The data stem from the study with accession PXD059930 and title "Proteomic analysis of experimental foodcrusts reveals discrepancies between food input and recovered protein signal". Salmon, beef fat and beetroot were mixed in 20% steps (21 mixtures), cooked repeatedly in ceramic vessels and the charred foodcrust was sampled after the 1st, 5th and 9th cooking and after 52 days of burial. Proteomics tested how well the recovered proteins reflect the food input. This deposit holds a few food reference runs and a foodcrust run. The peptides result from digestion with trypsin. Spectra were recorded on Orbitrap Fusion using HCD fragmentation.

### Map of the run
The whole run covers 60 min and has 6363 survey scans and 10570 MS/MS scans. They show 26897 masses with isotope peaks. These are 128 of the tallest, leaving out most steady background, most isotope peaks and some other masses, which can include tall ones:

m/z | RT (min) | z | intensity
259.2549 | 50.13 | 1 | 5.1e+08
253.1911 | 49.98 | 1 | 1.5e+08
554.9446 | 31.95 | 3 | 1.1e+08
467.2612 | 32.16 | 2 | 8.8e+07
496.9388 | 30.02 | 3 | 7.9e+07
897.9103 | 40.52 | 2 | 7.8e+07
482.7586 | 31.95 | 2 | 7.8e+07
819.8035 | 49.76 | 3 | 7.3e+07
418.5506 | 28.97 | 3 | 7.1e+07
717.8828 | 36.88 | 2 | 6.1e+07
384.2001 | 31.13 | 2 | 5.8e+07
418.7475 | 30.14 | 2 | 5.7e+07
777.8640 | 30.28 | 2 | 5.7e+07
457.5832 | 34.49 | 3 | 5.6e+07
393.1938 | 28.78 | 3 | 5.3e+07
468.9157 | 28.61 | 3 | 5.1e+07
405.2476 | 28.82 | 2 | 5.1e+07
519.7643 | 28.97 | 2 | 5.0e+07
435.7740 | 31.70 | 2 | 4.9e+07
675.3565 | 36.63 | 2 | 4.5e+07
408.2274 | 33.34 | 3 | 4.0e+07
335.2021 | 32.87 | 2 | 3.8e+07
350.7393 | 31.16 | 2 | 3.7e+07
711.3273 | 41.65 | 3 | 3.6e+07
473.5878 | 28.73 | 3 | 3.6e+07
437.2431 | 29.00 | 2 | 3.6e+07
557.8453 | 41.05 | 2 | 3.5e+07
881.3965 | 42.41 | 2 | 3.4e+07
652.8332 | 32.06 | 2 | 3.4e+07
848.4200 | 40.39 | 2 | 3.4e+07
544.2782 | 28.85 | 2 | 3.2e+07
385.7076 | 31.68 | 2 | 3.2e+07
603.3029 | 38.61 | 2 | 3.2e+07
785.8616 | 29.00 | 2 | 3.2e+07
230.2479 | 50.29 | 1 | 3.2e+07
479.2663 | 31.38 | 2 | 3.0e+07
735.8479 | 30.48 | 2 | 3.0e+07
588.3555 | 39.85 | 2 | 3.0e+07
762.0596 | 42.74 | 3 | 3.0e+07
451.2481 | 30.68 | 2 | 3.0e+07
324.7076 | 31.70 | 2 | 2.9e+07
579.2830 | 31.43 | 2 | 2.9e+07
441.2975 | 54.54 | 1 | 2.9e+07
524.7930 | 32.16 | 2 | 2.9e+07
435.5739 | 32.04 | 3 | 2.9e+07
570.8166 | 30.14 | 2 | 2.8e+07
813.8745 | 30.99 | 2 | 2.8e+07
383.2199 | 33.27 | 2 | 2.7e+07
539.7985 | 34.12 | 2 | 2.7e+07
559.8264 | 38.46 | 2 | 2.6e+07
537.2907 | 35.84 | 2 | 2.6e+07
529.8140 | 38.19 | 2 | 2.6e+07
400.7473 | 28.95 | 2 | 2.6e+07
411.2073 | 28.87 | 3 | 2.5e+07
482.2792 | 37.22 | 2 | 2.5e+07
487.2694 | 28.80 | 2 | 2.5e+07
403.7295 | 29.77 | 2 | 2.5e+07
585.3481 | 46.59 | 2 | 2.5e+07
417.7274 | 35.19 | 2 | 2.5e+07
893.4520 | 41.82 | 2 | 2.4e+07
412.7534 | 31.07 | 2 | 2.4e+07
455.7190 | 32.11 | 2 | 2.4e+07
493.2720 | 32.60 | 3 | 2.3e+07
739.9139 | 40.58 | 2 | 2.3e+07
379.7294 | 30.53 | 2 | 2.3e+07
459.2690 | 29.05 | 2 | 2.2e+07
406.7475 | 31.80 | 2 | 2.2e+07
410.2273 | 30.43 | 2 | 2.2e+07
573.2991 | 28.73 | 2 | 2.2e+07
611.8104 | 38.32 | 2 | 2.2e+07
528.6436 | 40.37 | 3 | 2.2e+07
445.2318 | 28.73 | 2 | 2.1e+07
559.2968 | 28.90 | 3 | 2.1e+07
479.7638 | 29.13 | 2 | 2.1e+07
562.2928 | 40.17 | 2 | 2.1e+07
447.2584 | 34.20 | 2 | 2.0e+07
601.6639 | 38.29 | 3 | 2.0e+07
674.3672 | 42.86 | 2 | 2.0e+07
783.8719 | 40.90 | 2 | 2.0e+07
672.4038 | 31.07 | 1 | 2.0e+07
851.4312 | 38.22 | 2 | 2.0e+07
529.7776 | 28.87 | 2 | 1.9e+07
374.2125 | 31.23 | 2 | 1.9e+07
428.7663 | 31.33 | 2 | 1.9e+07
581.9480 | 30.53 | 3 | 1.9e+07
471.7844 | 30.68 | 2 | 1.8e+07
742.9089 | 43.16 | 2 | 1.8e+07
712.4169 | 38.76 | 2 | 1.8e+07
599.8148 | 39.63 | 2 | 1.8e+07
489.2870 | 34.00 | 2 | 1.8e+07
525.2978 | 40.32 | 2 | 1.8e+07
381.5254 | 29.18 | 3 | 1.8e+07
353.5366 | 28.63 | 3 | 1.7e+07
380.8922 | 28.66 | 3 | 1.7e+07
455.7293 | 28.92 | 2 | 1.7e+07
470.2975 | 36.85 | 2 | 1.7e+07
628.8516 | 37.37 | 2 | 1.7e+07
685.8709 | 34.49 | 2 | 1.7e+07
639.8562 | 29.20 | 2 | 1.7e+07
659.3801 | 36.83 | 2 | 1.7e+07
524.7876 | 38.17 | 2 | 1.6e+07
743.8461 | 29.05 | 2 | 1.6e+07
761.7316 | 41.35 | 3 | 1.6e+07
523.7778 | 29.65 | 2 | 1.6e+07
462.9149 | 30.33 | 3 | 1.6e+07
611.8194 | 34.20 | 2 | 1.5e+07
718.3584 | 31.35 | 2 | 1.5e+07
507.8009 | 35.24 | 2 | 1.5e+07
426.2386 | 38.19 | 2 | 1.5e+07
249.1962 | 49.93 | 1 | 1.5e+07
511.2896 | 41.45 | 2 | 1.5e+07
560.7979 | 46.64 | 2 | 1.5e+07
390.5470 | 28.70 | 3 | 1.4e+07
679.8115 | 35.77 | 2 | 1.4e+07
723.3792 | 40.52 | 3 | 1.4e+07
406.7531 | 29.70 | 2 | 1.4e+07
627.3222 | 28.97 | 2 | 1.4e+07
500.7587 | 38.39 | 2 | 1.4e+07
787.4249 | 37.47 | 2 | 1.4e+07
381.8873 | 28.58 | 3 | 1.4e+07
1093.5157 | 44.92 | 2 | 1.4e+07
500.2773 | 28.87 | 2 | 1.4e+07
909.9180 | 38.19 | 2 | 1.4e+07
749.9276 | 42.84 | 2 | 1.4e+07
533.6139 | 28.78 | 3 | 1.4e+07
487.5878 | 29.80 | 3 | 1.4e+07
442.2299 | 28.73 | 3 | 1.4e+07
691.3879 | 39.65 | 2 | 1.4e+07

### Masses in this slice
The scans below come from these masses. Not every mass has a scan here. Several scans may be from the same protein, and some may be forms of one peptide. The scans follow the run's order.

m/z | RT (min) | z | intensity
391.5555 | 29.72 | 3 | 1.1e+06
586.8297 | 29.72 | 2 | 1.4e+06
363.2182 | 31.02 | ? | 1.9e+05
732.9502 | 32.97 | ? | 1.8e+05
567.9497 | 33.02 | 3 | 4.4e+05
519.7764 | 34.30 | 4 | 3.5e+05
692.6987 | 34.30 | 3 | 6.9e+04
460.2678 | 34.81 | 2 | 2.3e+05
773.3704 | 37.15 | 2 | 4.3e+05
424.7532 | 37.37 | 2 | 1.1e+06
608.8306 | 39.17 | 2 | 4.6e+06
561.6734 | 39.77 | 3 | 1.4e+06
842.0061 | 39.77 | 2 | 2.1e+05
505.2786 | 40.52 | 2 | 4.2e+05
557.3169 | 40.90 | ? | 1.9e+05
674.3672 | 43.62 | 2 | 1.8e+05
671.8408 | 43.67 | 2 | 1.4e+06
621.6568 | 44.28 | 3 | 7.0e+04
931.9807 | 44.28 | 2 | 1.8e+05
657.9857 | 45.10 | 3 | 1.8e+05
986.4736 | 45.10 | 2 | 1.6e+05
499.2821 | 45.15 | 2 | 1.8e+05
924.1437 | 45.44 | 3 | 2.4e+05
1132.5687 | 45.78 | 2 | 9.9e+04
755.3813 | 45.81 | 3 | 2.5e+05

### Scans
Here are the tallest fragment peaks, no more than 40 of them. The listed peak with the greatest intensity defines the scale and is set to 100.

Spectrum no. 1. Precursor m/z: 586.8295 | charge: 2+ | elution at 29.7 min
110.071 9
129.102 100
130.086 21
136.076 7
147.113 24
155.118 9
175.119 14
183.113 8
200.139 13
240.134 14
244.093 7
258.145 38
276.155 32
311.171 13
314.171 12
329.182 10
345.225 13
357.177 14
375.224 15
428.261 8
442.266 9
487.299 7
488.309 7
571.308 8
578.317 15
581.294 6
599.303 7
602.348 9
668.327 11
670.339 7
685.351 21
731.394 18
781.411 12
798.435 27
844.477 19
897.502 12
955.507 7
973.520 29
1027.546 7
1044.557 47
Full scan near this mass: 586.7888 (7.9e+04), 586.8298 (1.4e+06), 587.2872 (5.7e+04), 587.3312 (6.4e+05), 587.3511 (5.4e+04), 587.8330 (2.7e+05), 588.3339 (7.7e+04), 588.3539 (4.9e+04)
Candidate sequences:
1. NTLLNELVEK	98%
From: Tripartite motif-containing protein 16 (LOC106561065, A0A1S3KN60, Salmo salar)
Fragment annotation:
y1: 147.113
y2: 276.155
y3: 375.224
y4: 488.309
y6: 731.394
y7: 844.477
b3: 329.182
b4: 442.266
b6: 685.351
b7: 798.435
b8: 897.502
y1-H2O: 129.102
y1-NH3: 130.086
y2-H2O: 258.145
b3-H2O: 311.171
b6-NH3: 668.327
b7-NH3: 781.411
precursor-NH3^2: 578.317
int(NE): 244.093
int(LNE): 357.177

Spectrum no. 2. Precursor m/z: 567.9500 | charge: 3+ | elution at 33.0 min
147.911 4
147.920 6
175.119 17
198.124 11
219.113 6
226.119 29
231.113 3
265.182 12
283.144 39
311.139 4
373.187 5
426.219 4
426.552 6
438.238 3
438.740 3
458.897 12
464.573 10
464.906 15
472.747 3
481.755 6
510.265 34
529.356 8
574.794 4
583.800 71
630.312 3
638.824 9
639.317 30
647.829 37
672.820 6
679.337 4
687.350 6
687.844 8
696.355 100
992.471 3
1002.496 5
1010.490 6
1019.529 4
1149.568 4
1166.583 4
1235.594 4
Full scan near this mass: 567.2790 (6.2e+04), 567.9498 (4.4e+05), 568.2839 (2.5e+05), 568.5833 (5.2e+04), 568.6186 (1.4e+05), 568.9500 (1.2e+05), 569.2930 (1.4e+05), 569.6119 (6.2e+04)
Candidate sequences:
1. FYPQFGSGSSDVVRR	99%
From: chitinase (Ch4, Q9XFW7)
Fragment annotation:
y1: 175.119
y4: 529.356
y4^2: 265.182
y8^2: 438.238
y9^2: 481.755
y10: 1019.529
y10^2: 510.265
y11: 1166.583
y11^2: 583.800
y12^2: 647.829
y13^2: 696.355
y13^3: 464.573
b2: 311.139
y9-H2O^2: 472.747
y10-NH3: 1002.496
y11-NH3: 1149.568
y11-H2O^2: 574.794
y12-H2O^2: 638.824
y12-NH3^2: 639.317
y13-H2O^2: 687.350
y13-NH3^2: 687.844
a2: 283.144
int(PQ-CO): 198.124
int(PQ): 226.119
int(PQF): 373.187
y8^2 13C: 438.740
y13^3 13C: 464.906

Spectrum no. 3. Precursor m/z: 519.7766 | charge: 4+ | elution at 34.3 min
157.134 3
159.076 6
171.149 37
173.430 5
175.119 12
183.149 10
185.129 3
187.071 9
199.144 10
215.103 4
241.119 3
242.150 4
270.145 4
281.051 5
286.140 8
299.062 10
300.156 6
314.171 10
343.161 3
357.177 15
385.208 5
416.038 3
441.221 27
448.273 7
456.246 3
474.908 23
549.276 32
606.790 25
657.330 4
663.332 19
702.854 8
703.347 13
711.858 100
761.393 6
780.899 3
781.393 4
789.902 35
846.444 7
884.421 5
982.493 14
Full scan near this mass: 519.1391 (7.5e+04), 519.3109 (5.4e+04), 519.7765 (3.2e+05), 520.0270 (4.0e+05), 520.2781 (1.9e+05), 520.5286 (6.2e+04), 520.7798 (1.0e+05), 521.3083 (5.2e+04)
Candidate sequences:
1. VVDALGVPIDGRGALSDHER	99%
From: ATP synthase subunit alpha, mitochondrial (ATPA, Q06735)
Fragment annotation:
y1: 175.119
y3: 441.221
y8: 884.421
y10^2: 549.276
y11^2: 606.790
y12^2: 663.332
y13^2: 711.858
y13^3: 474.908
y14^2: 761.393
y15^2: 789.902
y16^2: 846.444
b2: 199.144
b3: 314.171
b4: 385.208
y13-H2O^2: 702.854
y13-NH3^2: 703.347
y15-H2O^2: 780.899
y15-NH3^2: 781.393
a2: 171.149
int(AL-CO): 157.134
int(DA-CO): 159.076
int(AL): 185.129
int(DA): 187.071
int(VD): 215.103
int(ALG): 242.150
int(VDA): 286.140
int(DAL): 300.156
int(DALG): 357.177

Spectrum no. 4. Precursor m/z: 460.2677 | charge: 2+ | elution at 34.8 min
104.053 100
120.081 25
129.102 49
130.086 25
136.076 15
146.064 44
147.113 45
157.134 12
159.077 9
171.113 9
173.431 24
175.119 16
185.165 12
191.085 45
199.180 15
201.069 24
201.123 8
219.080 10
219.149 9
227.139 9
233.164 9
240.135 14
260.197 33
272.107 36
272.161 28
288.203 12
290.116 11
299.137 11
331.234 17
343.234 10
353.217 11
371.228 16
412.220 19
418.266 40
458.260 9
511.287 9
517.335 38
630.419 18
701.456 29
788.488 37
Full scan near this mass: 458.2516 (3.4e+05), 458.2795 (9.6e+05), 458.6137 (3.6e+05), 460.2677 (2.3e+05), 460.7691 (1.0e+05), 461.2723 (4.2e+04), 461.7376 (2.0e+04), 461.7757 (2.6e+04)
Candidate sequences:
1. MSALVSALK	99%
From: Alpha-L-arabinofuranosidase B arabinose-binding domain-containing protein (BVRB_5g126500, A0A0J8B891)
Fragment annotation:
y1: 147.113
y2: 260.197
y3: 331.234
y4: 418.266
y5: 517.335
y6: 630.419
y7: 701.456
y8: 788.488
b2: 219.080
b3: 290.116
y1-H2O: 129.102
y1-NH3: 130.086
y4-NH3^2: 201.123
b2-H2O: 201.069
b3-H2O: 272.107
a2: 191.085
int(SA): 159.077
int(SAL): 272.161
int(SALV): 371.228
immonium M: 104.053

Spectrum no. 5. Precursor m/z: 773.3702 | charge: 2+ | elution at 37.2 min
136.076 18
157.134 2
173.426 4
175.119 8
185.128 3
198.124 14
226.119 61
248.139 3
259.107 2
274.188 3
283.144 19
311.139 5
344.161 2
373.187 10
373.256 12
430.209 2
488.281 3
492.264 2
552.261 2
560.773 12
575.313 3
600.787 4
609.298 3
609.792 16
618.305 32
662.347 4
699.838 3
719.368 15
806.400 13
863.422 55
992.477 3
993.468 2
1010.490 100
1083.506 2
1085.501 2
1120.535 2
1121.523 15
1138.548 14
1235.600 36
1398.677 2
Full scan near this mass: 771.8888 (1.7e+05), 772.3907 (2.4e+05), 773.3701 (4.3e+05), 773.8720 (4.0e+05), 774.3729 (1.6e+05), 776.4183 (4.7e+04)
Relative to scan 2, this peptide measures about 156.10 Da lighter. The peaks in common include that scan's b2 and y1. Moved by the same mass, divided by the ion's charge: that scan's y4 to 373.256 (y3 here), y10 to 863.422 (y9 here), y11 to 1010.490 (y10 here), y13^2 to 618.305 (y12^2 here).
Candidate sequences:
1. FYPQFGSGSSDVVR	99%
From: chitinase (Ch4, Q9XFW7)
Fragment annotation:
y1: 175.119
y2: 274.188
y3: 373.256
y4: 488.281
y5: 575.313
y6: 662.347
y7: 719.368
y8: 806.400
y9: 863.422
y10: 1010.490
y11: 1138.548
y12: 1235.600
y12^2: 618.305
y13: 1398.677
y13^2: 699.838
b2: 311.139
y10-H2O: 992.477
y10-NH3: 993.468
y11-H2O: 1120.535
y11-NH3: 1121.523
y11-H2O^2: 560.773
y12-H2O^2: 609.298
y12-NH3^2: 609.792
a2: 283.144
int(PQ-CO): 198.124
int(PQ): 226.119
int(PQF): 373.187
int(PQFG): 430.209
immonium Y: 136.076

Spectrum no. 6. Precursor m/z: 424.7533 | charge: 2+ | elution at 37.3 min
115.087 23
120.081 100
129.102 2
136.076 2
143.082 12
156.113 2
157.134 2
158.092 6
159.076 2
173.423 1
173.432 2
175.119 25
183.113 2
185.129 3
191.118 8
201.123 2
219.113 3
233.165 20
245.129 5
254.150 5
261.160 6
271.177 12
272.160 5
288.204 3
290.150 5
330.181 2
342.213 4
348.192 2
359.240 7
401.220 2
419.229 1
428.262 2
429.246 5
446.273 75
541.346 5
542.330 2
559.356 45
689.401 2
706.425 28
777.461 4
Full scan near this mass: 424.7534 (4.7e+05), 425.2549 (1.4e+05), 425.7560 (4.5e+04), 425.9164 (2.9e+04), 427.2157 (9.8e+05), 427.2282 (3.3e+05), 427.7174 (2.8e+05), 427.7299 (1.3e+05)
Candidate sequences:
1. AAFLSALR	99%
From: chitinase (Ch4, Q9XFW7)
Fragment annotation:
y1: 175.119
y2: 288.204
y3: 359.240
y4: 446.273
y5: 559.356
y6: 706.425
y7: 777.461
b2: 143.082
b3: 290.150
y1-NH3: 158.092
y2-NH3: 271.177
y3-NH3: 342.213
y4-H2O: 428.262
y4-NH3: 429.246
y5-H2O: 541.346
y5-NH3: 542.330
y6-NH3: 689.401
a2: 115.087
int(AL-CO): 157.134
int(SA): 159.076
int(LS-H2O): 183.113
int(AL): 185.129
int(AF-CO): 191.118
int(LS): 201.123
int(AF): 219.113
int(FL-CO): 233.165
int(LSA-H2O): 254.150
int(FL): 261.160
int(LSA): 272.160
int(FLS-H2O): 330.181
int(FLS): 348.192
int(AFLS): 419.229
immonium F: 120.081

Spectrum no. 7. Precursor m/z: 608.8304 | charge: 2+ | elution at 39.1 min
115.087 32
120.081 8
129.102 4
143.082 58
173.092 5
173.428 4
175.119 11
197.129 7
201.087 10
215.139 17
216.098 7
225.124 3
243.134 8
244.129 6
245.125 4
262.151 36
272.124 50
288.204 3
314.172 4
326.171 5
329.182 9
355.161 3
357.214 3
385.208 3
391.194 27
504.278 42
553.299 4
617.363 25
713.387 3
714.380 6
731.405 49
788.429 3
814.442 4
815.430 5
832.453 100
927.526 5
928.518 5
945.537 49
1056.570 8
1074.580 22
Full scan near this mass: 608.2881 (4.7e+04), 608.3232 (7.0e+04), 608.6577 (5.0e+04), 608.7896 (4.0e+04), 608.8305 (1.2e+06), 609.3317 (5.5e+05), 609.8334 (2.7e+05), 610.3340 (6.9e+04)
Candidate sequences:
1. AAELTNLLESR	99%
From: ATP synthase subunit alpha, mitochondrial (ATPA, Q06735)
Fragment annotation:
y1: 175.119
y2: 262.151
y3: 391.194
y4: 504.278
y5: 617.363
y6: 731.405
y7: 832.453
y8: 945.537
y9: 1074.580
b2: 143.082
b3: 272.124
b4: 385.208
b7: 713.387
y2-NH3: 245.125
y6-NH3: 714.380
y7-H2O: 814.442
y7-NH3: 815.430
y8-H2O: 927.526
y8-NH3: 928.518
y9-H2O: 1056.570
a2: 115.087
a3: 244.129
a4: 357.214
int(AE-CO): 173.092
int(LT-H2O): 197.129
int(AE): 201.087
int(LT): 215.139
int(TN): 216.098
int(EL-H2O): 225.124
int(EL): 243.134
int(AEL): 314.172
int(LTN): 329.182

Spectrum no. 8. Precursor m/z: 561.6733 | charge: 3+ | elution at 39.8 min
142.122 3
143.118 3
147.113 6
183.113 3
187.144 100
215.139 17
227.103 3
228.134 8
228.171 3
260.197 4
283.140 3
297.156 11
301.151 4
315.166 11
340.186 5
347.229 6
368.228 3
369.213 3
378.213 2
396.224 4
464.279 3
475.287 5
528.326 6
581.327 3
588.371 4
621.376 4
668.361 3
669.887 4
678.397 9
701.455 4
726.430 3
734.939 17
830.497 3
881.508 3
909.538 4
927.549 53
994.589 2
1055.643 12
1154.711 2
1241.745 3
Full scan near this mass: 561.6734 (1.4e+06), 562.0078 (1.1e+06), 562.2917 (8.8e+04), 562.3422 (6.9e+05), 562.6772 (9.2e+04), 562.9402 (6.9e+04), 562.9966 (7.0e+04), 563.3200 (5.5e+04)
Candidate sequences:
1. TILNSVKPELLQSLK	99%
From: a variant or close relative of ATP synthase subunit alpha, mitochondrial (ATPA, Q06735)
Fragment annotation:
y1: 147.113
y2: 260.197
y3: 347.229
y4: 475.287
y5: 588.371
y6: 701.455
y7: 830.497
y8: 927.549
y8^2: 464.279
y9: 1055.643
y9^2: 528.326
y10: 1154.711
y11: 1241.745
y11^2: 621.376
y12^2: 678.397
y13^2: 734.939
b2: 215.139
y8-H2O: 909.538
y12-NH3^2: 669.887
y13-NH3^2: 726.430
a2: 187.144
int(PE): 227.103
int(LN): 228.134
int(VK): 228.171
int(NSV-H2O): 283.140
int(LNS-H2O): 297.156
int(NSV): 301.151
int(LNS): 315.166
int(PEL): 340.186
int(PELLQ): 581.327
int(PELLQS): 668.361

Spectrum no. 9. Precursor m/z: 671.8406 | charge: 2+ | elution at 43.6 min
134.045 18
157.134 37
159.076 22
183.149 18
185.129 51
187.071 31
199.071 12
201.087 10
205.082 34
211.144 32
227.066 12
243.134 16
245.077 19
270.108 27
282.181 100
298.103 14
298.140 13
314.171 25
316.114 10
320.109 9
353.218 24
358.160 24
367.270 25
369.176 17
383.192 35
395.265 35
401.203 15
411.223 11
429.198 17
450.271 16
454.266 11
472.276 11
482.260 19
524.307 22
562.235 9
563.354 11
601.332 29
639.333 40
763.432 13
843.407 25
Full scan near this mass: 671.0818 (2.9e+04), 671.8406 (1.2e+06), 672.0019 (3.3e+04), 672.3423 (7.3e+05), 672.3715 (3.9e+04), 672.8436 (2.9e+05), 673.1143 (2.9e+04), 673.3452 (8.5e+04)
Candidate sequences:
1. LAESVPLAIEDAN(+0.98)	99%
From: Sucrose synthase (SBSS2, Q6SJP5)
Fragment annotation:
y1: 134.045
y2: 205.082
y3: 320.109
y5: 562.235
y8: 843.407
b2: 185.129
b3: 314.171
b4: 401.203
y2-H2O: 187.071
b4-H2O: 383.192
b5-H2O: 482.260
b8-H2O: 763.432
a2: 157.134
int(PLA): 282.181
int(EDA-H2O): 298.103
int(EDA): 316.114
int(IED): 358.160
int(PLAI): 395.265
int(AIED): 429.198
int(PLAIE): 524.307
int(PLAIED): 639.333

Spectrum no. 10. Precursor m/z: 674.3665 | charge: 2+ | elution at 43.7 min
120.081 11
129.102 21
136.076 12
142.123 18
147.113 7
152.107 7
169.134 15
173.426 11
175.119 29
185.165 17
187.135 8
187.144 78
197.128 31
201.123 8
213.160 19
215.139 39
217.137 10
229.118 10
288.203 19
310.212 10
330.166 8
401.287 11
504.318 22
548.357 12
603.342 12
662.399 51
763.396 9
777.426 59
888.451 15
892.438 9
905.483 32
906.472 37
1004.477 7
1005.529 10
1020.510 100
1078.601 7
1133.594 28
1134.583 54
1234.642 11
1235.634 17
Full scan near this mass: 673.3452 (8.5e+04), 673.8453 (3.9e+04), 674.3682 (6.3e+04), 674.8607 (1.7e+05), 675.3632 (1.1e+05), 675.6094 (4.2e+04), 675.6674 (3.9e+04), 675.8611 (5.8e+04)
Candidate sequences: none found

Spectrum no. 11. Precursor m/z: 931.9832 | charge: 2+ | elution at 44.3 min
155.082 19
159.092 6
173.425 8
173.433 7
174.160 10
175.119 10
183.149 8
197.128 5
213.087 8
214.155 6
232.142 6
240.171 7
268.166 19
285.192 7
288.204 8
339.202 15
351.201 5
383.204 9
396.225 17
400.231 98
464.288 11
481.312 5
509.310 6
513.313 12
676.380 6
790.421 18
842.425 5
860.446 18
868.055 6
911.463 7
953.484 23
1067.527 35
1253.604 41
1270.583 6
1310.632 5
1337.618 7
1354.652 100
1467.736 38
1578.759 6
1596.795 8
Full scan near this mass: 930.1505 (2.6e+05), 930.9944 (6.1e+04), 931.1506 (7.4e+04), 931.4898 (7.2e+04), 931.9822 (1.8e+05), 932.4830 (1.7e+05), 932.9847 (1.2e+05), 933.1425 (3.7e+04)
Candidate sequences:
1. GPLQITWNYNYIPAGR	99%
From: chitinase (Ch4, Q9XFW7)
Fragment annotation:
y1: 175.119
y2: 232.142
y4: 400.231
y5: 513.313
y6: 676.380
y7: 790.421
y8: 953.484
y9: 1067.527
y10: 1253.604
y11: 1354.652
y12: 1467.736
b2: 155.082
b3: 268.166
b4: 396.225
b5: 509.310
y4-NH3: 383.204
y11-NH3: 1337.618
y13-NH3: 1578.759
a3: 240.171
a5: 481.312
int(PLQ): 339.202
immonium W: 159.092

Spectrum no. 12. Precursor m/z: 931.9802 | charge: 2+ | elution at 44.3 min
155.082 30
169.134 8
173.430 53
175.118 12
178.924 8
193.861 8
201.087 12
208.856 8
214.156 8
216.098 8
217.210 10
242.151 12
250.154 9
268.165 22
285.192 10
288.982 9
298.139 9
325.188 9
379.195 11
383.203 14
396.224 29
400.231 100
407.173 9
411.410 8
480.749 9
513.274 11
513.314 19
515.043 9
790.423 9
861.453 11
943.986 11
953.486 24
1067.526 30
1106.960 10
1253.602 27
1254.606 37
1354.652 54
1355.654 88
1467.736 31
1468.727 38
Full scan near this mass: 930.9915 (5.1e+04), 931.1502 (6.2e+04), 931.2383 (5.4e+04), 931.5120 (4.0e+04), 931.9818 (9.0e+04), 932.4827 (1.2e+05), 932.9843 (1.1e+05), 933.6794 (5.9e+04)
The same precursor as scan 11 and at about the same time. Recurring here: that scan's y4, y5, y7, y8, y9, y10, y11 and y12.
Candidate sequences:
1. GPLQITWNYNYIPAGR	99%
From: chitinase (Ch4, Q9XFW7)
Fragment annotation:
y1: 175.118
y4: 400.231
y5: 513.314
y7: 790.423
y8: 953.486
y9: 1067.526
y10: 1253.602
y11: 1354.652
y12: 1467.736
b2: 155.082
b3: 268.165
b4: 396.224
y4-NH3: 383.203
b3-H2O: 250.154
b4-NH3: 379.195
int(LQ-CO): 214.156
int(LQ): 242.151
y10 13C: 1254.606
y11 13C: 1355.654

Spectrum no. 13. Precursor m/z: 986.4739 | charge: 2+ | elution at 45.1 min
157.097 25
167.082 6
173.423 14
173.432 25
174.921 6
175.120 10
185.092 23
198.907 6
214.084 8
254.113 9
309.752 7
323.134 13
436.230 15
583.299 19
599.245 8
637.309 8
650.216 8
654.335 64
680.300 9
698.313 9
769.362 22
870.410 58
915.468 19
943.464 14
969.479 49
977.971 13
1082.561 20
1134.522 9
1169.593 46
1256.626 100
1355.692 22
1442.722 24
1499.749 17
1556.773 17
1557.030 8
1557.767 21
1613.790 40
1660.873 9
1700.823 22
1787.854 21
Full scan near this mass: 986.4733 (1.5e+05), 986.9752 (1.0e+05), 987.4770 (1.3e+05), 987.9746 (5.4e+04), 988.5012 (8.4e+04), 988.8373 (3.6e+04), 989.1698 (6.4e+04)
Candidate sequences:
1. SPSSGGGSVSSLVTDAFFNR	99%
From: chitinase (Ch4, Q9XFW7)
Fragment annotation:
y1: 175.120
y3: 436.230
y4: 583.299
y5: 654.335
y6: 769.362
y7: 870.410
y8: 969.479
y9: 1082.561
y10: 1169.593
y11: 1256.626
y12: 1355.692
y13: 1442.722
y14: 1499.749
y15: 1556.773
y16: 1613.790
y17: 1700.823
y18: 1787.854
b2: 185.092
y5-NH3: 637.309
b2-H2O: 167.082
b3-H2O: 254.113
b8-H2O: 599.245
b9-H2O: 698.313
a2: 157.097
y15 13C: 1557.767

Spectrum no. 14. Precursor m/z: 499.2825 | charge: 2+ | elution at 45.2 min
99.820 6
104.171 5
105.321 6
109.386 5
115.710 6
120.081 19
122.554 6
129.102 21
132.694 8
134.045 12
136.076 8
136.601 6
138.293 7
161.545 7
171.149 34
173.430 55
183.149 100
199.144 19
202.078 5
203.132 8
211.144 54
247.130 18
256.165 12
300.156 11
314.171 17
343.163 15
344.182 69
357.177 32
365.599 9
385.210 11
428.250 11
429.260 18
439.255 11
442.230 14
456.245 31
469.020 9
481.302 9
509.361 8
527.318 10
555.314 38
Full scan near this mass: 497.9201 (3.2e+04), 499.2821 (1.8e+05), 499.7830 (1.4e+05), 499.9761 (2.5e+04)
Compared with scan 3, this peptide measures about 1078.53 Da lighter. Shared peaks include that scan's b2, b3 and b4.
Candidate sequences:
1. VVDALGVPID	98%
From: ATP synthase subunit alpha, mitochondrial (ATPA, Q06735)
Fragment annotation:
y1: 134.045
y2: 247.130
y3: 344.182
b2: 199.144
b3: 314.171
b4: 385.210
b6: 555.314
a2: 171.149
a6: 527.318
int(DAL): 300.156
int(DALG): 357.177

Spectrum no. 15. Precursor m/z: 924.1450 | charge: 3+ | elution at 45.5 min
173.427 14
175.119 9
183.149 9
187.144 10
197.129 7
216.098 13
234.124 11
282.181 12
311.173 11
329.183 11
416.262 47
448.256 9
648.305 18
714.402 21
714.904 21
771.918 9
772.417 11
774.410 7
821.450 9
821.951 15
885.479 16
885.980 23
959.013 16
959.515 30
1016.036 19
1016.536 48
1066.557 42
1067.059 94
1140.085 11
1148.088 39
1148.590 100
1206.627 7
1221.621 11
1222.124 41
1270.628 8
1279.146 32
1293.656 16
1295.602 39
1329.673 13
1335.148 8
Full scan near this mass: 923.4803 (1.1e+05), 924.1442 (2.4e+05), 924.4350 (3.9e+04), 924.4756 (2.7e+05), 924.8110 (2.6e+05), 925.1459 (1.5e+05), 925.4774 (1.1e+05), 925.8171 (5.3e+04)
Candidate sequences:
1. ITNFYTNFQVDEIGRVVSVGDGIAR	99%
From: ATP synthase subunit alpha, mitochondrial (ATPA, Q06735)
Fragment annotation:
y1: 175.119
y4: 416.262
y8: 774.410
y14^2: 714.402
y15^2: 771.918
y16^2: 821.450
y17^2: 885.479
y18^2: 959.013
y19^2: 1016.036
y20^2: 1066.557
y21^2: 1148.088
y22^2: 1221.621
b3: 329.183
b2-H2O: 197.129
b3-H2O: 311.173
a2: 187.144
y14^2 13C: 714.904
y15^2 13C: 772.417
y16^2 13C: 821.951
y17^2 13C: 885.980
y18^2 13C: 959.515
y20^2 13C: 1067.059
y21^2 13C: 1148.590

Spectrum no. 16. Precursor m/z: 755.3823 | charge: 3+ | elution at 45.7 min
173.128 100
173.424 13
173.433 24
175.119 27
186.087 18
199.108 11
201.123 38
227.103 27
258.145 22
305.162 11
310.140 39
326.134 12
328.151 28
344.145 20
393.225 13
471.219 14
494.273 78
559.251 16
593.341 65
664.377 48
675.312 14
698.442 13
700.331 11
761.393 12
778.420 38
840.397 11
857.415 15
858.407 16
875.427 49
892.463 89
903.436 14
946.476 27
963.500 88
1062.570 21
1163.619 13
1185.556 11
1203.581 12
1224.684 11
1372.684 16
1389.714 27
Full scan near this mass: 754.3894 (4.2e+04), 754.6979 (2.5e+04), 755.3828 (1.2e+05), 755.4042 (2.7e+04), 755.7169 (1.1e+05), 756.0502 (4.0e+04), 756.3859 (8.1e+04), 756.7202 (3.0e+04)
Candidate sequences:
1. SIGFDGLNAPETVANNAVTAFR	99%
From: chitinase (Ch4, Q9XFW7)
Fragment annotation:
y1: 175.119
y3: 393.225
y4: 494.273
y5: 593.341
y6: 664.377
y7: 778.420
y8: 892.463
y9: 963.500
y10: 1062.570
y11: 1163.619
y13: 1389.714
b2: 201.123
b3: 258.145
b9: 875.427
b14: 1372.684
y2-NH3: 305.162
y7-NH3: 761.393
y9-NH3: 946.476
b6-H2O: 559.251
b9-H2O: 857.415
b9-NH3: 858.407
a2: 173.128
int(NA): 186.087
int(PE-CO): 199.108
int(PE): 227.103
int(PET-H2O): 310.140
int(PET): 328.151

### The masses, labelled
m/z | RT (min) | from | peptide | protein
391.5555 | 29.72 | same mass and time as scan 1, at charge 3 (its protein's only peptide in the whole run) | NTLLNELVEK | Tripartite motif-containing protein 16 (A0A1S3KN60) (rests on one peptide)
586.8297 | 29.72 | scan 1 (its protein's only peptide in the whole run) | NTLLNELVEK | Tripartite motif-containing protein 16 (A0A1S3KN60) (rests on one peptide)
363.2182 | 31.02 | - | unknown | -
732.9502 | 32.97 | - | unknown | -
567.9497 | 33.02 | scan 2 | FYPQFGSGSSDVVRR | Ch4
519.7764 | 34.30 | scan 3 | VVDALGVPIDGRGALSDHER | ATPA
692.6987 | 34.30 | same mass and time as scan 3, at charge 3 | VVDALGVPIDGRGALSDHER | ATPA
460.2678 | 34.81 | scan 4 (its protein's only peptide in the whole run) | MSALVSALK | Alpha-L-arabinofuranosidase B arabinose-binding domain-containing protein (A0A0J8B891) (rests on one peptide)
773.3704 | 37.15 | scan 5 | FYPQFGSGSSDVVR | Ch4
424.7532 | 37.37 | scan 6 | AAFLSALR | Ch4
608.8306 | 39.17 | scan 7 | AAELTNLLESR | ATPA
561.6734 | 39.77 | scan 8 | TILNSVKPELLQSLK | a variant or close relative of ATPA
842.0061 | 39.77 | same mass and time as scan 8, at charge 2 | TILNSVKPELLQSLK | a variant or close relative of ATPA
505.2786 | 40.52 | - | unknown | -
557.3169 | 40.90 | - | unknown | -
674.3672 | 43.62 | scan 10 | unknown | -
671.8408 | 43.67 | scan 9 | LAESVPLAIEDAN(+0.98) | SBSS2
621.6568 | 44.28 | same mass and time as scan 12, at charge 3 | GPLQITWNYNYIPAGR | Ch4
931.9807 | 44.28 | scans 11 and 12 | GPLQITWNYNYIPAGR | Ch4
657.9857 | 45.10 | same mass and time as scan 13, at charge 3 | SPSSGGGSVSSLVTDAFFNR | Ch4
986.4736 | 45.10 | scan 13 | SPSSGGGSVSSLVTDAFFNR | Ch4
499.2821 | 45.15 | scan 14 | VVDALGVPID | ATPA
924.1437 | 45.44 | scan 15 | ITNFYTNFQVDEIGRVVSVGDGIAR | ATPA
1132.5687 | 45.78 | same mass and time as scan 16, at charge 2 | SIGFDGLNAPETVANNAVTAFR | Ch4
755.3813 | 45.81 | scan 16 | SIGFDGLNAPETVANNAVTAFR | Ch4

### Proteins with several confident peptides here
- Scans 2, 5, 6, 11, 12, 13 and 16: 6 peptides of chitinase (Ch4, Q9XFW7). These scans cover residues 59-78, 96-118 and 164-201 of its 265 residues.
- Scans 3, 7, 8, 14 and 15: 5 peptides of ATP synthase subunit alpha, mitochondrial (ATPA, Q06735) or of its close relatives.